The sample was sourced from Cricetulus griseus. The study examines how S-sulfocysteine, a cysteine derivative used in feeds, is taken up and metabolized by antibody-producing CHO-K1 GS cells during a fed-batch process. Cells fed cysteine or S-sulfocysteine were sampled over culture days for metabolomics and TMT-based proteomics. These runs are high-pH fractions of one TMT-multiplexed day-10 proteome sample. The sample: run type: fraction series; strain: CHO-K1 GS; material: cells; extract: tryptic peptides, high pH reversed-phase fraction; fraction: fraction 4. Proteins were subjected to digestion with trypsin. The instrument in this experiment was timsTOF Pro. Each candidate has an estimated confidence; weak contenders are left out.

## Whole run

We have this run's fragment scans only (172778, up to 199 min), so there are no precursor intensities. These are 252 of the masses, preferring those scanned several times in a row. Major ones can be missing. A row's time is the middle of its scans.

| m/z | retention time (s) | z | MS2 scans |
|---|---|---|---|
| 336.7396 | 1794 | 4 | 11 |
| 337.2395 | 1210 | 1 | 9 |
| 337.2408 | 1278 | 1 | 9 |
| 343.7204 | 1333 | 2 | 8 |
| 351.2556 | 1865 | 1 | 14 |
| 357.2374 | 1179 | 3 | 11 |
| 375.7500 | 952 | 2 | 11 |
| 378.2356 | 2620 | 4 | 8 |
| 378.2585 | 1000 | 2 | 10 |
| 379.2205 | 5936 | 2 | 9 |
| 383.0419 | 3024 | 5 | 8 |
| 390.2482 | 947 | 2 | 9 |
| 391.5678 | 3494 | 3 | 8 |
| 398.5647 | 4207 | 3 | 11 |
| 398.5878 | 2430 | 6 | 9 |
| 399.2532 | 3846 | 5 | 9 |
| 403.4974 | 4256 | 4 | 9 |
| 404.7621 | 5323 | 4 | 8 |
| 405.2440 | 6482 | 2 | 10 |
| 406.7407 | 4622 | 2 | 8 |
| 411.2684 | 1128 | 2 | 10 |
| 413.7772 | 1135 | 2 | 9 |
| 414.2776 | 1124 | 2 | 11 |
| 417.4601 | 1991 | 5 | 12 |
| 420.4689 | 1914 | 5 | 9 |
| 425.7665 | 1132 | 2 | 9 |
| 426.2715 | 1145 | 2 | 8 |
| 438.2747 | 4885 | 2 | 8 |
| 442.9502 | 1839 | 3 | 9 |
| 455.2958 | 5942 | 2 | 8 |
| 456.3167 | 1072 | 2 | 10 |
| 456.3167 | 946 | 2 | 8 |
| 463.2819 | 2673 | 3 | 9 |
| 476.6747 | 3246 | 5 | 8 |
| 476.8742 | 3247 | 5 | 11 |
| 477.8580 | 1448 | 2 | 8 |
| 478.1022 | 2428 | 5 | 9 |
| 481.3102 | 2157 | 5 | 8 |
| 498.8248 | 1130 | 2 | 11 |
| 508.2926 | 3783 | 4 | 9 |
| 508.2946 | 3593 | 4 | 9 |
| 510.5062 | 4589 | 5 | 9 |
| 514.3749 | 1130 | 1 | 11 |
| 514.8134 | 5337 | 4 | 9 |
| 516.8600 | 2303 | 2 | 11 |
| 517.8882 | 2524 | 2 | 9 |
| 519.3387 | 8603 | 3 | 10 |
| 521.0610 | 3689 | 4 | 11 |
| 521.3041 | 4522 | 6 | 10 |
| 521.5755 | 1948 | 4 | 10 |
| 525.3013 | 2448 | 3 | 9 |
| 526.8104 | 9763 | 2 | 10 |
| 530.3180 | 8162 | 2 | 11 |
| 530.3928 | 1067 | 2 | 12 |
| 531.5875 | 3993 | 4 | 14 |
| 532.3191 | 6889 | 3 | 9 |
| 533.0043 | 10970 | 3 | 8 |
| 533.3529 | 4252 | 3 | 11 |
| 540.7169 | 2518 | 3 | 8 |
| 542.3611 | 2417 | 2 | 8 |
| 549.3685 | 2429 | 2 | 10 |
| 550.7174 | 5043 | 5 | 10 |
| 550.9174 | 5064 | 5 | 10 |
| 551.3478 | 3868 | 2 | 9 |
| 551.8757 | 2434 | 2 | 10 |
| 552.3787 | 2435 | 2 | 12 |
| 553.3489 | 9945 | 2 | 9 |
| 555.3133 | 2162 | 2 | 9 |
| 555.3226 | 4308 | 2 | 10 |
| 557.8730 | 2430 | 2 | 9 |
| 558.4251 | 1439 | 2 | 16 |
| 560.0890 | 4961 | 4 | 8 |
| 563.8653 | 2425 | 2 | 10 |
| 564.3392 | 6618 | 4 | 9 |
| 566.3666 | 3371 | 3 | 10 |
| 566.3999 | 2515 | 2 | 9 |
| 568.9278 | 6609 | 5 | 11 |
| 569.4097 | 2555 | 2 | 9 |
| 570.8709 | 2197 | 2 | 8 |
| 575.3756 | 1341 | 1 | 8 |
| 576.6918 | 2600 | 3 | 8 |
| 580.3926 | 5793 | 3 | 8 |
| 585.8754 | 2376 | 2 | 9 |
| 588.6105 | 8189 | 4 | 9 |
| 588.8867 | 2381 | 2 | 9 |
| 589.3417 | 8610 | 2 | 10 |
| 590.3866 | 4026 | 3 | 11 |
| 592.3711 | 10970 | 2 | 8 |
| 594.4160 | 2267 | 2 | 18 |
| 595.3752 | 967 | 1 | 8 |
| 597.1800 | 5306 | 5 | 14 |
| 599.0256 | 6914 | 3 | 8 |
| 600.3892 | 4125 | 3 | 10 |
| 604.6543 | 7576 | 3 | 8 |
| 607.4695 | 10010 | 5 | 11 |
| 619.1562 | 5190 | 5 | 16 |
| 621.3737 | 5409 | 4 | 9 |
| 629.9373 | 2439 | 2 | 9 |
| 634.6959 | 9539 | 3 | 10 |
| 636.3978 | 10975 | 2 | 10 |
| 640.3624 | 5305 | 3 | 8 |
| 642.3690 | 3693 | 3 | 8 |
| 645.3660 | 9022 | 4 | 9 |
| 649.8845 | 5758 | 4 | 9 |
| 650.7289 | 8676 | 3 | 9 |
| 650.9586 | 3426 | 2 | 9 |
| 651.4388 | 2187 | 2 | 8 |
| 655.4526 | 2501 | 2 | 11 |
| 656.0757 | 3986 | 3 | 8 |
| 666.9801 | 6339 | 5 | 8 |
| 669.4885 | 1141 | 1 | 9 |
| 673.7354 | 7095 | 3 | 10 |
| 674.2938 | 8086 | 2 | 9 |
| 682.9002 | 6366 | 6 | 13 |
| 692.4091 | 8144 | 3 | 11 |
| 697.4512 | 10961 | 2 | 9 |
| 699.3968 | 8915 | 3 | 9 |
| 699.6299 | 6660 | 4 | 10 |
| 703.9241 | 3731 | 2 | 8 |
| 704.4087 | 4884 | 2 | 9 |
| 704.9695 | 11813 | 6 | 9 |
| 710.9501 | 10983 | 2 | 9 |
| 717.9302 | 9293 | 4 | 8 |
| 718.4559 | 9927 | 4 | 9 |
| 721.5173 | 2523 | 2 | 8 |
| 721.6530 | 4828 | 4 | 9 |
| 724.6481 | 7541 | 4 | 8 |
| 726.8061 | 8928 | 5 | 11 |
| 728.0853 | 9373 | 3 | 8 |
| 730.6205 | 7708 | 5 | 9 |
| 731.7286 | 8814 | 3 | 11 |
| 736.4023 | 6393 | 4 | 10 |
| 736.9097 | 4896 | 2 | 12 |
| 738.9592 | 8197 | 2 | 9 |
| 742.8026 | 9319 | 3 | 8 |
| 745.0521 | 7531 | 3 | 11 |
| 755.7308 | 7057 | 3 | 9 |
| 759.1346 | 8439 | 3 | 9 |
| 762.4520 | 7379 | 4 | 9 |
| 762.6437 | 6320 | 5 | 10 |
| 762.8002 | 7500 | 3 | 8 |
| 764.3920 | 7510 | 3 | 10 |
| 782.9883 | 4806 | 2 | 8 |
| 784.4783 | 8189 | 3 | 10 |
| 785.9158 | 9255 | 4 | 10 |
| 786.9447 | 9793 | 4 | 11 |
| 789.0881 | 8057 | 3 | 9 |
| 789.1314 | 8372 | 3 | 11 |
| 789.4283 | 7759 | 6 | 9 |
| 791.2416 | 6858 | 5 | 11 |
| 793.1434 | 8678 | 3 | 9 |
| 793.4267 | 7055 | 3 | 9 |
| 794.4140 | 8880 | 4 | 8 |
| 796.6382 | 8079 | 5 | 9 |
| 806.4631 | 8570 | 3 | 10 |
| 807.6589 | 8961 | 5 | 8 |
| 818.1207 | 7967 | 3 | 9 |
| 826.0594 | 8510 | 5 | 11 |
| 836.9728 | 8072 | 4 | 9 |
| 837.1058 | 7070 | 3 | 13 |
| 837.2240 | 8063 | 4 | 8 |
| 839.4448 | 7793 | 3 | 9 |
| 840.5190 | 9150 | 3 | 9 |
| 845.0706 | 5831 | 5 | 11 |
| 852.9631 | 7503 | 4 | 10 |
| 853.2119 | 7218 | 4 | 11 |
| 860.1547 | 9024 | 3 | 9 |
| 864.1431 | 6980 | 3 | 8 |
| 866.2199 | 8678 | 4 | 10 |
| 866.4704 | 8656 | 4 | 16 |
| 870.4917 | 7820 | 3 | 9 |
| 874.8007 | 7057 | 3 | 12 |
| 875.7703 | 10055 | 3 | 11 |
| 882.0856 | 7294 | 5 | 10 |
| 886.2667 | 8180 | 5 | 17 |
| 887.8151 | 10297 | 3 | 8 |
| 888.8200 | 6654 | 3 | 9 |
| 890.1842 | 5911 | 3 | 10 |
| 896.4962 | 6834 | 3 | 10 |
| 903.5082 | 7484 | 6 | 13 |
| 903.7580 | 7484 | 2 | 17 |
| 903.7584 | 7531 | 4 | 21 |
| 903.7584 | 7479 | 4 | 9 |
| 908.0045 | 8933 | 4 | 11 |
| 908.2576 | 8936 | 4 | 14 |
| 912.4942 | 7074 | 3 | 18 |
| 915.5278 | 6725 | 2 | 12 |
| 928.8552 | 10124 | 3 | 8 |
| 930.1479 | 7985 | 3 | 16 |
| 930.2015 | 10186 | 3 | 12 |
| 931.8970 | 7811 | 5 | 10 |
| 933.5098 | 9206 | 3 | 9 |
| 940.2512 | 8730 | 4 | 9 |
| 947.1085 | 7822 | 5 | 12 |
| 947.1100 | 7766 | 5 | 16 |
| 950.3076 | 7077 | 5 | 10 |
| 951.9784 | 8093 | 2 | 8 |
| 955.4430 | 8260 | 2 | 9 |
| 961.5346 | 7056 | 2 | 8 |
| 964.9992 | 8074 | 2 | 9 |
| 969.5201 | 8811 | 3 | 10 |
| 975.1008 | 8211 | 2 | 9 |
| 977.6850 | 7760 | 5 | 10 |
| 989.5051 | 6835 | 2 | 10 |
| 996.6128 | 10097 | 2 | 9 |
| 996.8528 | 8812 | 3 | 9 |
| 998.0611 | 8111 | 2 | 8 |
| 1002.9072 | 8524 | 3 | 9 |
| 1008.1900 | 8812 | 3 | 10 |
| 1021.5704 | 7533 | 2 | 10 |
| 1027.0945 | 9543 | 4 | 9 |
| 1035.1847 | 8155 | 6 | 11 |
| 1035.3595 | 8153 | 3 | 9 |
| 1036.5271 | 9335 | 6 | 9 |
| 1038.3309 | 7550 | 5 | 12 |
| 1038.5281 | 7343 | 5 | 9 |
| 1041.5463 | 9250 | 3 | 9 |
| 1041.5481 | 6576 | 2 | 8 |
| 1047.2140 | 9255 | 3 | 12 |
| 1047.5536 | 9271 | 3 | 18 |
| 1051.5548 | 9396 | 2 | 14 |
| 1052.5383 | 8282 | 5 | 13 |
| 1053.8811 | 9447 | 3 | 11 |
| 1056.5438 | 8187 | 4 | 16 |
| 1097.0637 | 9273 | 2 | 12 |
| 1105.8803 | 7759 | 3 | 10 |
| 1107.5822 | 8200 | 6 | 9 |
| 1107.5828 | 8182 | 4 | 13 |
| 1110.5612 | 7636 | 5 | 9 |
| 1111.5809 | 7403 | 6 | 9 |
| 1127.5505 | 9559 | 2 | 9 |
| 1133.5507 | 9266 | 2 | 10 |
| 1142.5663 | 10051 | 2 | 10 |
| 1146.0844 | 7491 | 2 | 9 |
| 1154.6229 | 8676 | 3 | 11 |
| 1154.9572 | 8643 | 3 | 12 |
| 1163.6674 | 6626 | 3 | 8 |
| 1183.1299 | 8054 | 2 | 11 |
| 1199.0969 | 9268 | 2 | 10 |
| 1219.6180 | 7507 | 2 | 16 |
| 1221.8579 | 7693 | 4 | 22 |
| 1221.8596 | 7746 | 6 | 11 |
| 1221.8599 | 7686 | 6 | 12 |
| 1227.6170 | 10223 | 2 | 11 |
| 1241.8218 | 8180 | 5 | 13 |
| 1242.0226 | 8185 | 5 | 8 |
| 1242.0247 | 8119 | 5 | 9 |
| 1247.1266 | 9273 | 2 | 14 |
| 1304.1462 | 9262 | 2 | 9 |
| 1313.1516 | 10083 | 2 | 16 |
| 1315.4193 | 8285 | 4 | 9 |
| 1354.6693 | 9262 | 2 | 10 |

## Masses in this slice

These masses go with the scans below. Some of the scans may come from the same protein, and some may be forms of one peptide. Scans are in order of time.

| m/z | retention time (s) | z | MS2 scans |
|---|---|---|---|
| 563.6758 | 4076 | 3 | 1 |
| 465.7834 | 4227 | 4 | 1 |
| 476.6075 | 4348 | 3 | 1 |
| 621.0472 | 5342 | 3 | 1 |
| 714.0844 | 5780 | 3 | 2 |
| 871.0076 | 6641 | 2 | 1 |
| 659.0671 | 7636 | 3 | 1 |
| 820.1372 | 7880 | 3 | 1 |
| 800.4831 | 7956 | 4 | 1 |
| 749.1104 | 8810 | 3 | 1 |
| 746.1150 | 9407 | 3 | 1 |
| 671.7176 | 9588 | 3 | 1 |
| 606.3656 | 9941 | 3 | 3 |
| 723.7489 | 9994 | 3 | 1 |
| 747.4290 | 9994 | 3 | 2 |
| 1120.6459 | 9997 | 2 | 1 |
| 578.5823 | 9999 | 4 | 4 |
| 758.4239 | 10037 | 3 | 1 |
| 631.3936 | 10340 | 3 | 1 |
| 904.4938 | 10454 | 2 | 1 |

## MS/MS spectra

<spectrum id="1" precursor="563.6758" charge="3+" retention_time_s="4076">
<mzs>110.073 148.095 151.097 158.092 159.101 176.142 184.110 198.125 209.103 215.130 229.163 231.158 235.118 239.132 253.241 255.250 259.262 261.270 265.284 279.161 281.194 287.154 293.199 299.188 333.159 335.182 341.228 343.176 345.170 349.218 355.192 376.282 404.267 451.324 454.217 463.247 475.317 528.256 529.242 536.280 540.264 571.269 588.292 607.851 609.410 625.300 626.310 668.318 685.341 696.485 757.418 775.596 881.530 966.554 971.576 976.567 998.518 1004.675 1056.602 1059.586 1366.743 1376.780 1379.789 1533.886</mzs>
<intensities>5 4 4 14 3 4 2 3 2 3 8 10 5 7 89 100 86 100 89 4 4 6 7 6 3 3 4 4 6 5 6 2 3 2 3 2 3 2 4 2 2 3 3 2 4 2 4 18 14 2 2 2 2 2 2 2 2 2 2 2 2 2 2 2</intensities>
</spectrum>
Peak labels: y5 588.292; y6 +P 685.341; y6++ 343.176; y8++ +PK(tmtpro) 607.851; b2 +(tmtpro)-VA 475.317; b4 +PK(tmtpro) 1004.675; y1-NH3 158.092; y3-H2O 345.170; y5-NH3 571.269; y6-NH3 668.318; a1 376.282
First choice: (tmtpro)-VAPK(tmtpro)PPQMGR (high)

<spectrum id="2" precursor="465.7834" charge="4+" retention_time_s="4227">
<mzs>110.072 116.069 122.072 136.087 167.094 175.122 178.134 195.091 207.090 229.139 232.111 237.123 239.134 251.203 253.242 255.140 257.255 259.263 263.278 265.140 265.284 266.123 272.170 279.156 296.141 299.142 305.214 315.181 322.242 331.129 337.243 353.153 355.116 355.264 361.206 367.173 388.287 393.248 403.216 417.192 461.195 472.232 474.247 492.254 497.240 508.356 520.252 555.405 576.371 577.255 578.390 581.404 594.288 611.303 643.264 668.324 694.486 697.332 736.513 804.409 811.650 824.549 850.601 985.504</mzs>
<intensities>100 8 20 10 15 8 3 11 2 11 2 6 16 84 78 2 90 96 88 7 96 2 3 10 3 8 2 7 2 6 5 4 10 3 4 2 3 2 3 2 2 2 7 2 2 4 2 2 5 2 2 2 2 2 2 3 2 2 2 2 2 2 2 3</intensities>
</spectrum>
Peak labels: y1 +R 175.122; y2 +P 272.170; y3 +M 403.216; y4 +A 474.247; y5 +H 611.303; y6 +G 668.324; b2 +(tmtpro)-K(tmtpro)L 850.601; y5-NH3 594.288; imm H 110.072; tag ion 305.214
First choice: (tmtpro)-K(tmtpro)LQLTGHAMPR (high)

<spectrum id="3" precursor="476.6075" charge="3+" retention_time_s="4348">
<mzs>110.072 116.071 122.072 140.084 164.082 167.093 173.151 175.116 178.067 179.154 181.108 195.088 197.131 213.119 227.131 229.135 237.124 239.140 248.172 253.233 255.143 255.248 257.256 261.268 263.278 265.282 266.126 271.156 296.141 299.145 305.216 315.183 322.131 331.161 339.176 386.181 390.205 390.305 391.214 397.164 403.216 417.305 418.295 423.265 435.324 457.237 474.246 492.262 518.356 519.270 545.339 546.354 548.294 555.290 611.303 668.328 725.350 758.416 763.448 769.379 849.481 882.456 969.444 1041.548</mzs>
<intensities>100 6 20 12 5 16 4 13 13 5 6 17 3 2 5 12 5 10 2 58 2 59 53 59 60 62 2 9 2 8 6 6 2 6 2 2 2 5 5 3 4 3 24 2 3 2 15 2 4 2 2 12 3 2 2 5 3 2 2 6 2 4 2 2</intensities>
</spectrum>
Compared with scan 2, the neutral mass is about 432.30 Da lighter. The peaks in common include scan 2's y1, y3, y4, y5 and y6. Moved by the same mass: scan 2's b2 to 418.295 (b1 here).
Peak labels: y1 +R 175.116; y3 +MP 403.216; y4 +A 474.246; y5 +H 611.303; y6 +G 668.328; y7 +T 769.379; y8 +L 882.456; b1 +(tmtpro)-L 418.295; b2 +Q 546.354; y2-NH3 255.143; y3-NH3 386.181; a1 390.305; a2 518.356; GHAM internal 397.164; imm H 110.072
First choice: (tmtpro)-LQLTGHAMPR (very high)

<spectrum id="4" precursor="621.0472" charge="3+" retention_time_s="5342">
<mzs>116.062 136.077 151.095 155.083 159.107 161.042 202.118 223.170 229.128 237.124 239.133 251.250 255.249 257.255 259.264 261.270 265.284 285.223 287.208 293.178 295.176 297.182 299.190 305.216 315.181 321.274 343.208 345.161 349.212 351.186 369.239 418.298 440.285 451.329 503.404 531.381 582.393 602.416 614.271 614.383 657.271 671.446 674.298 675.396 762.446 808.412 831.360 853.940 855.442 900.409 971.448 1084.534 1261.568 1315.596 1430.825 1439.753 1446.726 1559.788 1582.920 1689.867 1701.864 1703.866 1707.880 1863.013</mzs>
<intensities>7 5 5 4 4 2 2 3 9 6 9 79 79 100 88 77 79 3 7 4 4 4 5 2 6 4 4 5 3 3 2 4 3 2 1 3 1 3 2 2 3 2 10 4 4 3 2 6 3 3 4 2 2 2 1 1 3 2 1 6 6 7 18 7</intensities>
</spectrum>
Peak labels: no assignments
First choice: unknown

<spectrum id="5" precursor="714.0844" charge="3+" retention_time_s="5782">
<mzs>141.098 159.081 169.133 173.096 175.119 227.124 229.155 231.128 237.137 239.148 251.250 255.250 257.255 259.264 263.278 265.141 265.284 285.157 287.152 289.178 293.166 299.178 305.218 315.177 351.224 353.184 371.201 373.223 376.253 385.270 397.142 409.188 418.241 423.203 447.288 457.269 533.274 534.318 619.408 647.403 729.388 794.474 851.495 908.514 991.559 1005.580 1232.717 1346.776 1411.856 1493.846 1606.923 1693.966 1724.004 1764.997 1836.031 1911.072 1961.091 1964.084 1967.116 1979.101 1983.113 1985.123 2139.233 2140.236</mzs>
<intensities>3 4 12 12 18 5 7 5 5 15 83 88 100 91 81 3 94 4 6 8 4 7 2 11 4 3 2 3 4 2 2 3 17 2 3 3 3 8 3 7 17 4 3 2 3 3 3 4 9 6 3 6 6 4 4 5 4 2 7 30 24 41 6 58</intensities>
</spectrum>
Peak labels: y1 +R 175.119; y4 +TAA 418.241; y5 +D 533.274; y7 +PV 729.388; y9 +AK(tmtpro) 1232.717; y11 +GG 1346.776; y12 +F 1493.846; y13 +I 1606.923; y14 +S 1693.966; y15 +A 1764.997; b1 +(tmtpro)-A 376.253; b2 +A 447.288; b3 +S 534.318; b4 +I 647.403; b5 +F 794.474; b6 +G 851.495; b7 +G 908.514; b9 +AK(tmtpro) 1411.856; a4 619.408; parent 2140.236
First choice: (tmtpro)-AASIFGGAK(tmtpro)PVDTAAR (high)

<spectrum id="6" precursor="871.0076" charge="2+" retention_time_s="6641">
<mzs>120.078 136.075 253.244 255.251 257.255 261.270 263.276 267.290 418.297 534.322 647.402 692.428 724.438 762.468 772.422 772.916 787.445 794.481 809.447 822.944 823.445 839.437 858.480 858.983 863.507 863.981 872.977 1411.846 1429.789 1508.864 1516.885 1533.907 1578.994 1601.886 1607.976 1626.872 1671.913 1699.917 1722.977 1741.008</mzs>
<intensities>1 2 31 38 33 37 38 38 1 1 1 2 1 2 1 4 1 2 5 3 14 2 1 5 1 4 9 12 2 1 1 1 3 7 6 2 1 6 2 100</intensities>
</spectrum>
Relative to scan 5, the neutral mass is about 399.23 Da lighter. Shared peaks include that scan's b3, b4, b5 and b9.
Peak labels: y4 762.468; b3 +(tmtpro)-AAS 534.322; b4 +I 647.402; b5 +F 794.481; b9 1411.846; b11 +PV 1607.976; parent 1741.008; imm F 120.078
First choice: (tmtpro)-AASIFGGAK(tmtpro)PVD (moderate)

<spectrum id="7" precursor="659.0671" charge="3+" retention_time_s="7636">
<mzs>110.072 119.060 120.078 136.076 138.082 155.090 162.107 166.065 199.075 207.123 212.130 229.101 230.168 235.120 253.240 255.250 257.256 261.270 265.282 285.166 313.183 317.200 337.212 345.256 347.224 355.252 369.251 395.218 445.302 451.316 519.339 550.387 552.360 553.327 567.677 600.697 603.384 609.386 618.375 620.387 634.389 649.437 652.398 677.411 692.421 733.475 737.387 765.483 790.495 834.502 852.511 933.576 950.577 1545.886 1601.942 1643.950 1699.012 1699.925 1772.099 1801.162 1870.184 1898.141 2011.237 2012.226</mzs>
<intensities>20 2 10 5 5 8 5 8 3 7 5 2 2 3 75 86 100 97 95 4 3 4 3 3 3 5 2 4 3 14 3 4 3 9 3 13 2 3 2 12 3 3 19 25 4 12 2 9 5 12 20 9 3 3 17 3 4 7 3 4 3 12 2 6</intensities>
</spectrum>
Peak labels: y1 +K(tmtpro) 451.316; y3 +PE 677.411; y4 +L 790.495; b2 +(tmtpro)-FT 553.327; b3 +V 652.398; b4 +I 765.483; b5 +S 852.511; b3-H2O 634.389; b5-H2O 834.502; b6-H2O 933.576; imm H 110.072; imm F 120.078
First choice: (tmtpro)-FTVISVPHLPEK(tmtpro) (very high)

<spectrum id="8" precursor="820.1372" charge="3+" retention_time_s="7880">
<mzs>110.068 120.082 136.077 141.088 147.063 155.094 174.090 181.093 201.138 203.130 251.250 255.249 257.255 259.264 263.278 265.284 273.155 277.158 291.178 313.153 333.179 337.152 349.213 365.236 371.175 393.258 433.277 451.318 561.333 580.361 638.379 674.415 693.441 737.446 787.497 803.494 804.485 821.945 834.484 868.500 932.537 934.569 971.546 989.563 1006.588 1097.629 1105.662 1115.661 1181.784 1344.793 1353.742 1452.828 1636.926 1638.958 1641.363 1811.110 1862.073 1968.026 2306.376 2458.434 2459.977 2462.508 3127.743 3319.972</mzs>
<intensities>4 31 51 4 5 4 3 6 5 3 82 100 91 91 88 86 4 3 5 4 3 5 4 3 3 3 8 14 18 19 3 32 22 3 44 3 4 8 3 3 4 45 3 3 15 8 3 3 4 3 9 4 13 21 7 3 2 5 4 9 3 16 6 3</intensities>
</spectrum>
Peak labels: y1 +K(tmtpro) 451.318; y2 +E 580.361; y3 +L 693.441; y6 +GQQ 1006.588; y7 +V 1105.662; b1 +(tmtpro)-Q 433.277; b2 +Q 561.333; b3 +I 674.415; b4 +L 787.497; b5 +F 934.569; b6 +Y 1097.629; b8 +QQ 1353.742; b9 +V 1452.828; y4-H2O 803.494; y4-NH3 804.485; y5-NH3 932.537; y6-NH3 989.563; imm F 120.082; imm Y 136.077
First choice: (tmtpro)-QQILFYQQVGQQLEK(tmtpro) (very high)

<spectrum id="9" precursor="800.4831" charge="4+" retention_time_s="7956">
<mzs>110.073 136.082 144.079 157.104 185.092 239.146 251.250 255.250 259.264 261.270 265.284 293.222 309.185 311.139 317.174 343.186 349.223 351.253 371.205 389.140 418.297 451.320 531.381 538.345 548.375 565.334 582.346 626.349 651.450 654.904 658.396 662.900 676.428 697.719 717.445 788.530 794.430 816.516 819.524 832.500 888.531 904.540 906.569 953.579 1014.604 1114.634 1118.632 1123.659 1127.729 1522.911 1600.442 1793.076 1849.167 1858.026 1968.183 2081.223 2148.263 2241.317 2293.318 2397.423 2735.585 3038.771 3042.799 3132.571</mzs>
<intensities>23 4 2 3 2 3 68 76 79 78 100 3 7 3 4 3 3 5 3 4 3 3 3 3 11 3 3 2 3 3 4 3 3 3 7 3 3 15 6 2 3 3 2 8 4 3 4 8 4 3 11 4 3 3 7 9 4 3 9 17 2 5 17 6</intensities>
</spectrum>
Peak labels: y1 +K(tmtpro) 451.320; y2 +S 538.345; y5 +PAL 819.524; y6 +S 906.569; y8 +PD 1118.632; y10++ +K(tmtpro)L 832.500; y11 +E 1793.076; y16++ 1123.659; b1 +(tmtpro)-L 418.297; b2 +I 531.381; b4 +EG 717.445; b5 +V 816.516; b6 +H 953.579; b13 1968.183; b14 +L 2081.223; b16 +PD 2293.318; y6-H2O 888.531; imm H 110.073
First choice: (tmtpro)-LIEGVHPGSLVEK(tmtpro)LPDSPALSK(tmtpro) (very high)

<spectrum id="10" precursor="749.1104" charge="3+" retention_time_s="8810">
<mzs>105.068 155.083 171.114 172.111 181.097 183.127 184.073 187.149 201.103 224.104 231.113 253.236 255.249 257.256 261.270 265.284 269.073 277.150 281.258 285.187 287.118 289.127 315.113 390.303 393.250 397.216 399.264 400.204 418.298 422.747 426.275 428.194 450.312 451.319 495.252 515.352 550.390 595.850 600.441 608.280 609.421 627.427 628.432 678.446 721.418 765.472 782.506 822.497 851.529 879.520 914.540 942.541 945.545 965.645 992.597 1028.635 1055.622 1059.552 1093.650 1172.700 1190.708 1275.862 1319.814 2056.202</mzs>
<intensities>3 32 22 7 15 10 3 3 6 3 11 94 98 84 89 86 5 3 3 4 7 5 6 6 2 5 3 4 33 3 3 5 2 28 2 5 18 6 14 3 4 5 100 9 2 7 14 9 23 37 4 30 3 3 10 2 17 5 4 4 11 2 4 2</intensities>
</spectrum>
Peak labels: y1 +K(tmtpro) 451.319; y2 +V 550.390; y3 +Q 678.446; y4 +S 765.472; y5 +G 822.497; y6 +G 879.520; y7 +L 992.597; y8 +T 1093.650; y9 +P 1190.708; y9++ 595.850; b1 +(tmtpro)-L 418.298; b2 +P 515.352; b3 +L 628.432; b5 +PG 782.506; b6 +C(cam) 942.541; b7 +L 1055.622; y9-H2O 1172.700; a1 390.303; a3 600.441; a6 914.540; PGC(cam) internal 315.113; LPGC(cam) internal 428.194
First choice: (tmtpro)-LPLPGC(cam)LPTLGGSQVK(tmtpro) (very high)

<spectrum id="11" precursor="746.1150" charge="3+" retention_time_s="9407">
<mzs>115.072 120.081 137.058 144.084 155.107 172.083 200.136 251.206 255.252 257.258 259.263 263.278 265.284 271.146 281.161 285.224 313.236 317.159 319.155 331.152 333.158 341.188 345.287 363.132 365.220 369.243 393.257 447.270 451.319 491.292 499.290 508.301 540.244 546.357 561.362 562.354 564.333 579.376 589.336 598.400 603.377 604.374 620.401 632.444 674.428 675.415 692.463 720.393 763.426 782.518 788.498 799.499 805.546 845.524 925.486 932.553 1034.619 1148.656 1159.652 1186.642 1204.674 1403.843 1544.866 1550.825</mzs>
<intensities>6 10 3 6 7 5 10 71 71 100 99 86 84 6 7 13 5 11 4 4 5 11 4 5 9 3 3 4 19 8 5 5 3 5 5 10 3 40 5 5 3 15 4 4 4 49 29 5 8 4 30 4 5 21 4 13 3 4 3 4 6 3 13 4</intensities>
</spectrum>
Peak labels: y1 +K(tmtpro) 451.319; y2 +Q 579.376; y3 +I 692.463; y4 +L 805.546; b1 +(tmtpro)-W 491.292; b2 +L 604.374; b3 +A 675.415; b4 +L 788.498; b5 +G 845.524; b6 +S 932.553; b10 1204.674; b13 +LNL 1544.866; y2-NH3 562.354; b10-H2O 1186.642
First choice: (tmtpro)-WLALGSTGGGLNLIQK(tmtpro) (very high)

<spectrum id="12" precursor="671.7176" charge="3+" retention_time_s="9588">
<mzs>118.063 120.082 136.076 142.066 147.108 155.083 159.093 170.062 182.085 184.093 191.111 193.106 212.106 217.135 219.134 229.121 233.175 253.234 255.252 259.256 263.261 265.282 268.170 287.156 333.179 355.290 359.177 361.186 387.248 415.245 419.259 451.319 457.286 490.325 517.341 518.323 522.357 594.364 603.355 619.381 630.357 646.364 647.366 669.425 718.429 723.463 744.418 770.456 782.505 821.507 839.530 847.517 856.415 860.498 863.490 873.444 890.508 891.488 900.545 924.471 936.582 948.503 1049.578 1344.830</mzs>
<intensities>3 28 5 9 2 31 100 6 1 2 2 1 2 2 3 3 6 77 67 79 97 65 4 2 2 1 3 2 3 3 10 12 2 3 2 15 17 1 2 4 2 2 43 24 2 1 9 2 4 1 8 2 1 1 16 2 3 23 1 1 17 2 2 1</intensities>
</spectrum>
Peak labels: y1 +K(tmtpro) 451.319; y2 +A 522.357; y3 +F 669.425; y4 +L 782.505; y5 +G 839.530; y6 +P 936.582; b1 +(tmtpro)-N 419.259; b2 +V 518.323; b3 +E 647.366; b4 +P 744.418; b5 +F 891.488; a2 490.325; a5 863.490; imm F 120.082; imm W 159.093
First choice: (tmtpro)-NVEPFWPGLFAK(tmtpro) (very high)

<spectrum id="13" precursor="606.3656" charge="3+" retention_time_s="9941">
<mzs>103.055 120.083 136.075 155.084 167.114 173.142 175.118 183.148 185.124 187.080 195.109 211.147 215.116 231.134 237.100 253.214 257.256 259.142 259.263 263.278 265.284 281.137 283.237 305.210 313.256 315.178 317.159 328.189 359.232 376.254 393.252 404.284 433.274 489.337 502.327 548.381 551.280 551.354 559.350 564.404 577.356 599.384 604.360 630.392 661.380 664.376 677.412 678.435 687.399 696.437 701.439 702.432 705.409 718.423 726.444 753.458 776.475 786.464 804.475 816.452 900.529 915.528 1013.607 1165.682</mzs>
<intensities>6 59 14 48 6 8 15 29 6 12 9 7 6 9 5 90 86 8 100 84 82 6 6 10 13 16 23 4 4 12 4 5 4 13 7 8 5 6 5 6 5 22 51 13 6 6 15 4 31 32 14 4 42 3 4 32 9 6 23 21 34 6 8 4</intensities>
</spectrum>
Peak labels: y1 +R 175.118; y4 +LLT 502.327; y5 +P 599.384; y6 +P 696.437; y7 +G 753.458; y8 +F 900.529; y9 +L 1013.607; b1 +(tmtpro)-A 376.254; b2 +L 489.337; b3 +D 604.360; b4 +T 705.409; b5 +V 804.475; y2-NH3 259.142; y6-H2O 678.435; b4-H2O 687.399; b5-H2O 786.464; a4 677.412; a5 776.475; imm F 120.083
First choice: (tmtpro)-ALDTVLFGPPLLTR (very high)

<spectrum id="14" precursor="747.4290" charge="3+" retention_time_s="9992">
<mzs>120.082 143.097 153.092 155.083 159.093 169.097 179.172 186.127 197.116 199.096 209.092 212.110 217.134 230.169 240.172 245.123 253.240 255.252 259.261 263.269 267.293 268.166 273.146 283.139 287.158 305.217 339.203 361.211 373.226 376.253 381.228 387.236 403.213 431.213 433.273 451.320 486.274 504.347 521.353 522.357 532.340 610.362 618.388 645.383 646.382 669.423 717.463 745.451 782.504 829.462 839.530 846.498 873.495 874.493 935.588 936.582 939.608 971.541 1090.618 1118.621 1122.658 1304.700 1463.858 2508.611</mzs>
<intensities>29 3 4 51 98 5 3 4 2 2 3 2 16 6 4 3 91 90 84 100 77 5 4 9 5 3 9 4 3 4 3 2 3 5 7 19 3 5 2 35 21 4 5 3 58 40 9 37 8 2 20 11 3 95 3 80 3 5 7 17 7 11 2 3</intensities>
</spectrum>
Relative to scan 12, the neutral mass is about 227.13 Da heavier. The peaks in common include scan 12's y1, y2, y3, y4, y5 and y6. Moved by the same mass: that scan's b1 to 646.382 (b4 here), b2 to 745.451 (b5 here), b3 to 874.493 (b6 here), b4 to 971.541 (b7 here), b5 to 1118.621 (b8 here).
Peak labels: y1 +K(tmtpro) 451.320; y2 +A 522.357; y3 +F 669.423; y4 +L 782.504; y5 +G 839.530; y6 +P 936.582; y7 +W 1122.658; b1 +(tmtpro)-A 376.253; b2 +G 433.273; b3 +V 532.340; b4 +N 646.382; b5 +V 745.451; b6 +E 874.493; b7 +P 971.541; b8 +F 1118.621; b9 +W 1304.700; a3 504.347; a4 618.388; a6 846.498; a8 1090.618; PG internal 155.083; PGL internal 268.166; imm F 120.082; imm W 159.093
First choice: (tmtpro)-AGVNVEPFWPGLFAK(tmtpro) (very high)

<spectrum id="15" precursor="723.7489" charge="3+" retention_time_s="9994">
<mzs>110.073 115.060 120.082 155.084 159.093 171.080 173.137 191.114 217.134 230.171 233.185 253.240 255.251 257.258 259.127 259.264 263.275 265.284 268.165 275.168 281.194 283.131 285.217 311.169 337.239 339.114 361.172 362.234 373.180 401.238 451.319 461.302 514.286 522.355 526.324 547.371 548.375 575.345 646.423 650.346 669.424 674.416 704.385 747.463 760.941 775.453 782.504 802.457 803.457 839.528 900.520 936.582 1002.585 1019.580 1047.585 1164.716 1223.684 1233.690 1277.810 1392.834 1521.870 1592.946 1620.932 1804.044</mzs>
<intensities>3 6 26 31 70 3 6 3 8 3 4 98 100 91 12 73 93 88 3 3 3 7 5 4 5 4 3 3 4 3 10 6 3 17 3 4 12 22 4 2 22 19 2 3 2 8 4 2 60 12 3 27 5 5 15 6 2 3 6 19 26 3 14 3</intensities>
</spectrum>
Relative to scan 14, this peptide measures about 71.04 Da lighter. The peaks in common include scan 14's y1, y2, y3, y4, y5 and y6. Shifted by that mass: that scan's b2 to 362.234 (b1 here), b3 to 461.302 (b2 here), b4 to 575.345 (b3 here), b5 to 674.416 (b4 here), b6 to 803.457 (b5 here).
Peak labels: y1 +K(tmtpro) 451.319; y2 +A 522.355; y3 +F 669.424; y4 +L 782.504; y5 +G 839.528; y6 +P 936.582; b1 +(tmtpro)-G 362.234; b2 +V 461.302; b3 +N 575.345; b4 +V 674.416; b5 +E 803.457; b6 +P 900.520; b7 +F 1047.585; a4 646.423; a7 1019.580; PGL internal 268.165; imm F 120.082; imm W 159.093
First choice: (tmtpro)-GVNVEPFWPGLFAK(tmtpro) (very high)

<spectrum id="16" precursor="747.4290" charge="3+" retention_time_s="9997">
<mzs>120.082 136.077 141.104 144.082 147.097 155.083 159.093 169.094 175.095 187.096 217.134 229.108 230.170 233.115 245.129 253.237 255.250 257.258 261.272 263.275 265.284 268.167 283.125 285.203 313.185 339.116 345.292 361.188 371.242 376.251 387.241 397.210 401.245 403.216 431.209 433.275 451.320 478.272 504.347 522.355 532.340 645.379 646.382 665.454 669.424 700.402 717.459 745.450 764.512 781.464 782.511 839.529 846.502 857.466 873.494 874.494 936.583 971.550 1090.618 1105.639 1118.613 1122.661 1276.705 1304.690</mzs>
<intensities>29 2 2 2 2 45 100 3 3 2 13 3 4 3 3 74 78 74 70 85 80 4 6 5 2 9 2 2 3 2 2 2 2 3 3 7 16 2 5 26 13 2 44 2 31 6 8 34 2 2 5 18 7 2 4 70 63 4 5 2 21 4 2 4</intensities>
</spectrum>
Same precursor as scan 14 and at about the same time. Recurring here: that scan's b9, y1, y2, y3, y4, y5, y6 and y7.
Peak labels: y1 +K(tmtpro) 451.320; y2 +A 522.355; y3 +F 669.424; y4 +L 782.511; y5 +G 839.529; y6 +P 936.583; y7 +W 1122.661; b1 +(tmtpro)-A 376.251; b2 +G 433.275; b3 +V 532.340; b4 +N 646.382; b5 +V 745.450; b6 +E 874.494; b7 +P 971.550; b8 +F 1118.613; b9 +W 1304.690; y7-NH3 1105.639; b6-NH3 857.466; a3 504.347; a5 717.459; a6 846.502; a8 1090.618; a9 1276.705; PG internal 155.083; PF-CO internal 217.134; PF internal 245.129; PGL internal 268.167; VNV internal 313.185; PFW internal 431.209; imm F 120.082; imm W 159.093
First choice: (tmtpro)-AGVNVEPFWPGLFAK(tmtpro) (very high)

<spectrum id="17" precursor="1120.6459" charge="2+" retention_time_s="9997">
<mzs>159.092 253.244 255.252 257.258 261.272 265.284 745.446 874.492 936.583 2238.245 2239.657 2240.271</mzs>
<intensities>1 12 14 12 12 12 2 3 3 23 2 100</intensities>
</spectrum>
The same neutral mass as scan 14, in a different charge state and at about the same time. The peaks in common include scan 14's b5, b6 and y6.
Peak labels: y6 936.583; b5 745.446; b6 +E 874.492; parent 2240.271; imm W 159.092
First choice: (tmtpro)-AGVNVEPFWPGLFAK(tmtpro) (low)

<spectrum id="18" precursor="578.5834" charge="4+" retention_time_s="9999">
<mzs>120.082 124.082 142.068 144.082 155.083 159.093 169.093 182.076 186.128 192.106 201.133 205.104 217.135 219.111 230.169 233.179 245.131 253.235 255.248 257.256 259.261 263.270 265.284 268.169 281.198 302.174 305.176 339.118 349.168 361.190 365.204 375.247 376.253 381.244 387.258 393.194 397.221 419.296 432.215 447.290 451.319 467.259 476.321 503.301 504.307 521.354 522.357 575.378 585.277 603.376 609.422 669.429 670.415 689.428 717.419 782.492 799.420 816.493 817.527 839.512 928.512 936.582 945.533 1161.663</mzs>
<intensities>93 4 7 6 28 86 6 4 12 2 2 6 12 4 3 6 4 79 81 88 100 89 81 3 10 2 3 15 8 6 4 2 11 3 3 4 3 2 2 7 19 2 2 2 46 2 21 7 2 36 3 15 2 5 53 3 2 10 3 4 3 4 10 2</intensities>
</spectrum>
Against scan 14, this peptide measures about 71.04 Da heavier. The peaks in common include scan 14's b1, y1, y2, y3 and y6. Moved by the same mass: scan 14's b2 to 504.307 (b3 here), b3 to 603.376 (b4 here), b4 to 717.419 (b5 here), b5 to 816.493 (b6 here), b6 to 945.533 (b7 here).
Peak labels: y1 +K(tmtpro) 451.319; y2 +A 522.357; y3 +F 669.429; y6 +PGL 936.582; b1 +(tmtpro)-A 376.253; b2 +A 447.290; b3 +G 504.307; b4 +V 603.376; b5 +N 717.419; b6 +V 816.493; b7 +E 945.533; b7-NH3 928.512; a2 419.296; a3 476.321; a5 689.428; imm F 120.082; imm W 159.093
First choice: (tmtpro)-AAGVNVEPFWPGLFAK(tmtpro) (very high)

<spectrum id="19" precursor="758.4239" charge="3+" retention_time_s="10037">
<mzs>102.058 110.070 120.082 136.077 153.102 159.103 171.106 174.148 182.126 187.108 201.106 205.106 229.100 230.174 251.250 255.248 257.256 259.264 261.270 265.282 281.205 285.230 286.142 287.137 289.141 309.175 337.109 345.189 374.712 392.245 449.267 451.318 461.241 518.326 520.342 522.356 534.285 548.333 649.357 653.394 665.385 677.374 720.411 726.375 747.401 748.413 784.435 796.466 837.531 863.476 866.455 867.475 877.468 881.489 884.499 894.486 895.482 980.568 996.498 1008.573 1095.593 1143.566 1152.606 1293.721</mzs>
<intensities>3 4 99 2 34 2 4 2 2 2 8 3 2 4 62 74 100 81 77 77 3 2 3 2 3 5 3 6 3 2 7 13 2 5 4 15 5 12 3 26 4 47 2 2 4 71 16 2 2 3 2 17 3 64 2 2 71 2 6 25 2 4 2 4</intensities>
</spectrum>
Peak labels: y1 +K(tmtpro) 451.318; y2 +A 522.356; y3 +M 653.394; y4 +M 784.435; y5 +P 881.489; y6 +V 980.568; y7 +D 1095.593; y8 +G 1152.606; y13++ 863.476; b1 +(tmtpro)-S 392.245; b2 +G 449.267; b3 +V 548.333; b4 +E 677.374; b5 +A 748.413; b6 +F 895.482; b7 +I 1008.573; b6-H2O 877.468; a3 520.342; PM-CO internal 201.106; PM internal 229.100; EAFI internal 461.241; imm F 120.082
First choice: (tmtpro)-SGVEAFILGDVPMMAK(tmtpro) (very high)

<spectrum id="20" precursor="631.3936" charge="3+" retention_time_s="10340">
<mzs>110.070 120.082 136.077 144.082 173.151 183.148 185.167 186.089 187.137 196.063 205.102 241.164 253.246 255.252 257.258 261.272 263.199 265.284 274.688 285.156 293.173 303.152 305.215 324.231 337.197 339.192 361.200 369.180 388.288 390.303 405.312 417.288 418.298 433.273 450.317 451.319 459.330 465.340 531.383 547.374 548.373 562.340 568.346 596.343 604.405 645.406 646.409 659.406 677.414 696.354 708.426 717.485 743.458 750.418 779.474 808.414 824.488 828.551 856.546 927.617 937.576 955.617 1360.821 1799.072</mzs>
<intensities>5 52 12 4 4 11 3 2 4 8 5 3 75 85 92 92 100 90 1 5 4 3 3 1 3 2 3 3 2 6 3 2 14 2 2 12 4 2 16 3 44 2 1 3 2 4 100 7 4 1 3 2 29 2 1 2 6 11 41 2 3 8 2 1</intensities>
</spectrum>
Peak labels: y1 +K(tmtpro) 451.319; y2 +P 548.373; y2++ 274.688; y3 +E 677.414; y4 +F 824.488; y5 +L 937.576; b1 +(tmtpro)-L 418.298; b2 +L 531.383; b3 +D 646.409; b4 +P 743.458; b5 +L 856.546; b6 +V 955.617; y3-H2O 659.406; a1 390.303; a5 828.551; a6 927.617; imm F 120.082; tag ion 305.215
First choice: (tmtpro)-LLDPLVLFEPK(tmtpro) (very high)

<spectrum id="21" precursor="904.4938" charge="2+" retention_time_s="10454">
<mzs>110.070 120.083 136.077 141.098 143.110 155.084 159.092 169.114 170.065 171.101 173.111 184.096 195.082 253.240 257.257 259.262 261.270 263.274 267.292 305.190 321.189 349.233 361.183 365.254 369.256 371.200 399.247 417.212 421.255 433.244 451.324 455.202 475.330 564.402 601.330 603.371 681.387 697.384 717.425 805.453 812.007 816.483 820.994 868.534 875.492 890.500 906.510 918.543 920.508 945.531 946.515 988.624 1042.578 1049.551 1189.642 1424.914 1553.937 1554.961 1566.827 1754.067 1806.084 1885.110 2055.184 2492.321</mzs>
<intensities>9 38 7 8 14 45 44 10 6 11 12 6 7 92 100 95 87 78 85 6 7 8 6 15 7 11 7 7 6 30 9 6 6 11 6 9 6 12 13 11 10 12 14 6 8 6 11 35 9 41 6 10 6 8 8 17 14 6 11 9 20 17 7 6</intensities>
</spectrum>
Compared with scan 18, the neutral mass is about 503.33 Da lighter. Shared peaks include that scan's b4, b5, b6 and b7. Moved by the same mass: scan 18's y6 to 433.244 (y4 here).
Peak labels: y4 433.244; b4 603.371; b5 +N 717.425; b6 +V 816.483; b7 +E 945.531; b8 +P 1042.578; b9 +F 1189.642; imm F 120.083; imm W 159.092
First choice: (tmtpro)-AAGVNVEPFWPGLF (moderate)

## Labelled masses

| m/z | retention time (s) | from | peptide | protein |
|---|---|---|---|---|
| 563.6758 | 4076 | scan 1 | (tmtpro)-VAPK(tmtpro)PPQMGR | Stromal interaction molecule 1 (A0A8C2QMI8) |
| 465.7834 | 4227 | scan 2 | (tmtpro)-K(tmtpro)LQLTGHAMPR | Stromal interaction molecule 1 (A0A8C2QMI8) |
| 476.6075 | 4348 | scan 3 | (tmtpro)-LQLTGHAMPR | Stromal interaction molecule 1 (A0A8C2QMI8) |
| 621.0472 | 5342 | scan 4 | unassigned | - |
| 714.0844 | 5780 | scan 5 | (tmtpro)-AASIFGGAK(tmtpro)PVDTAAR | Eif4b |
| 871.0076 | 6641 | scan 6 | (tmtpro)-AASIFGGAK(tmtpro)PVD (uncertain) | Eif4b, if the peptide is right |
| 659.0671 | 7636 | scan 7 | (tmtpro)-FTVISVPHLPEK(tmtpro) | Snx33 |
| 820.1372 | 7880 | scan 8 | (tmtpro)-QQILFYQQVGQQLEK(tmtpro) | Snx33 |
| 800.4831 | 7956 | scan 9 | (tmtpro)-LIEGVHPGSLVEK(tmtpro)LPDSPALSK(tmtpro) | Stromal interaction molecule 1 (A0A8C2QMI8) |
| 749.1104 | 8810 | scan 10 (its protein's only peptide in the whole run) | (tmtpro)-LPLPGC(cam)LPTLGGSQVK(tmtpro) | R3H domain-containing protein C19orf22 (G3HF52) (rests on one peptide) |
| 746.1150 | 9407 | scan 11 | (tmtpro)-WLALGSTGGGLNLIQK(tmtpro) | Hermansky-Pudlak syndrome 5 protein homolog (A0A061IAK7) |
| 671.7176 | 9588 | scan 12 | (tmtpro)-NVEPFWPGLFAK(tmtpro) | Large ribosomal subunit protein P1 (A0A9J7K0I6) |
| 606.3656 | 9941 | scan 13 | (tmtpro)-ALDTVLFGPPLLTR | Stromal interaction molecule 1 (A0A8C2QMI8) |
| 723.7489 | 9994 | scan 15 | (tmtpro)-GVNVEPFWPGLFAK(tmtpro) | Large ribosomal subunit protein P1 (A0A9J7K0I6) |
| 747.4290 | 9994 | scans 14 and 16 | (tmtpro)-AGVNVEPFWPGLFAK(tmtpro) | Large ribosomal subunit protein P1 (A0A9J7K0I6) |
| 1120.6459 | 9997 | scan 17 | (tmtpro)-AGVNVEPFWPGLFAK(tmtpro) (uncertain) | Large ribosomal subunit protein P1 (A0A9J7K0I6), if the peptide is right |
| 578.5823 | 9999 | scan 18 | (tmtpro)-AAGVNVEPFWPGLFAK(tmtpro) | Large ribosomal subunit protein P1 (A0A9J7K0I6) |
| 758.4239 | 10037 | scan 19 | (tmtpro)-SGVEAFILGDVPMMAK(tmtpro) | Snx33 |
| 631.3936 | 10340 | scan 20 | (tmtpro)-LLDPLVLFEPK(tmtpro) | Hermansky-Pudlak syndrome 5 protein homolog (A0A061IAK7) |
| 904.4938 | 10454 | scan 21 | (tmtpro)-AAGVNVEPFWPGLF (uncertain) | Large ribosomal subunit protein P1 (A0A9J7K0I6), if the peptide is right |

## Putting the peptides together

- Scans 1, 2, 3, 9 and 13: 5 peptides of Stromal interaction molecule 1 (A0A8C2QMI8). These scans cover residues 156-166, 194-207, 641-650 and 667-688 of its 793 residues.
- Scans 7, 8 and 19: 3 peptides of Sorting nexin (Snx33, G3H0E5). These scans cover residues 192-207, 281-292 and 552-566 of its 574 residues.
- Scans 11 and 20: 2 peptides of Hermansky-Pudlak syndrome 5 protein homolog (H671_3g10392, A0A061IAK7). These scans cover residues 46-61 and 643-653 of its 1149 residues.
- Scans 12, 14, 15, 16 and 18: 4 peptides of Large ribosomal subunit protein P1 (LOC100767529, A0A9J7K0I6). These scans cover residues 59-74 of its 139 residues. Scans 17 and 21 may belong here too.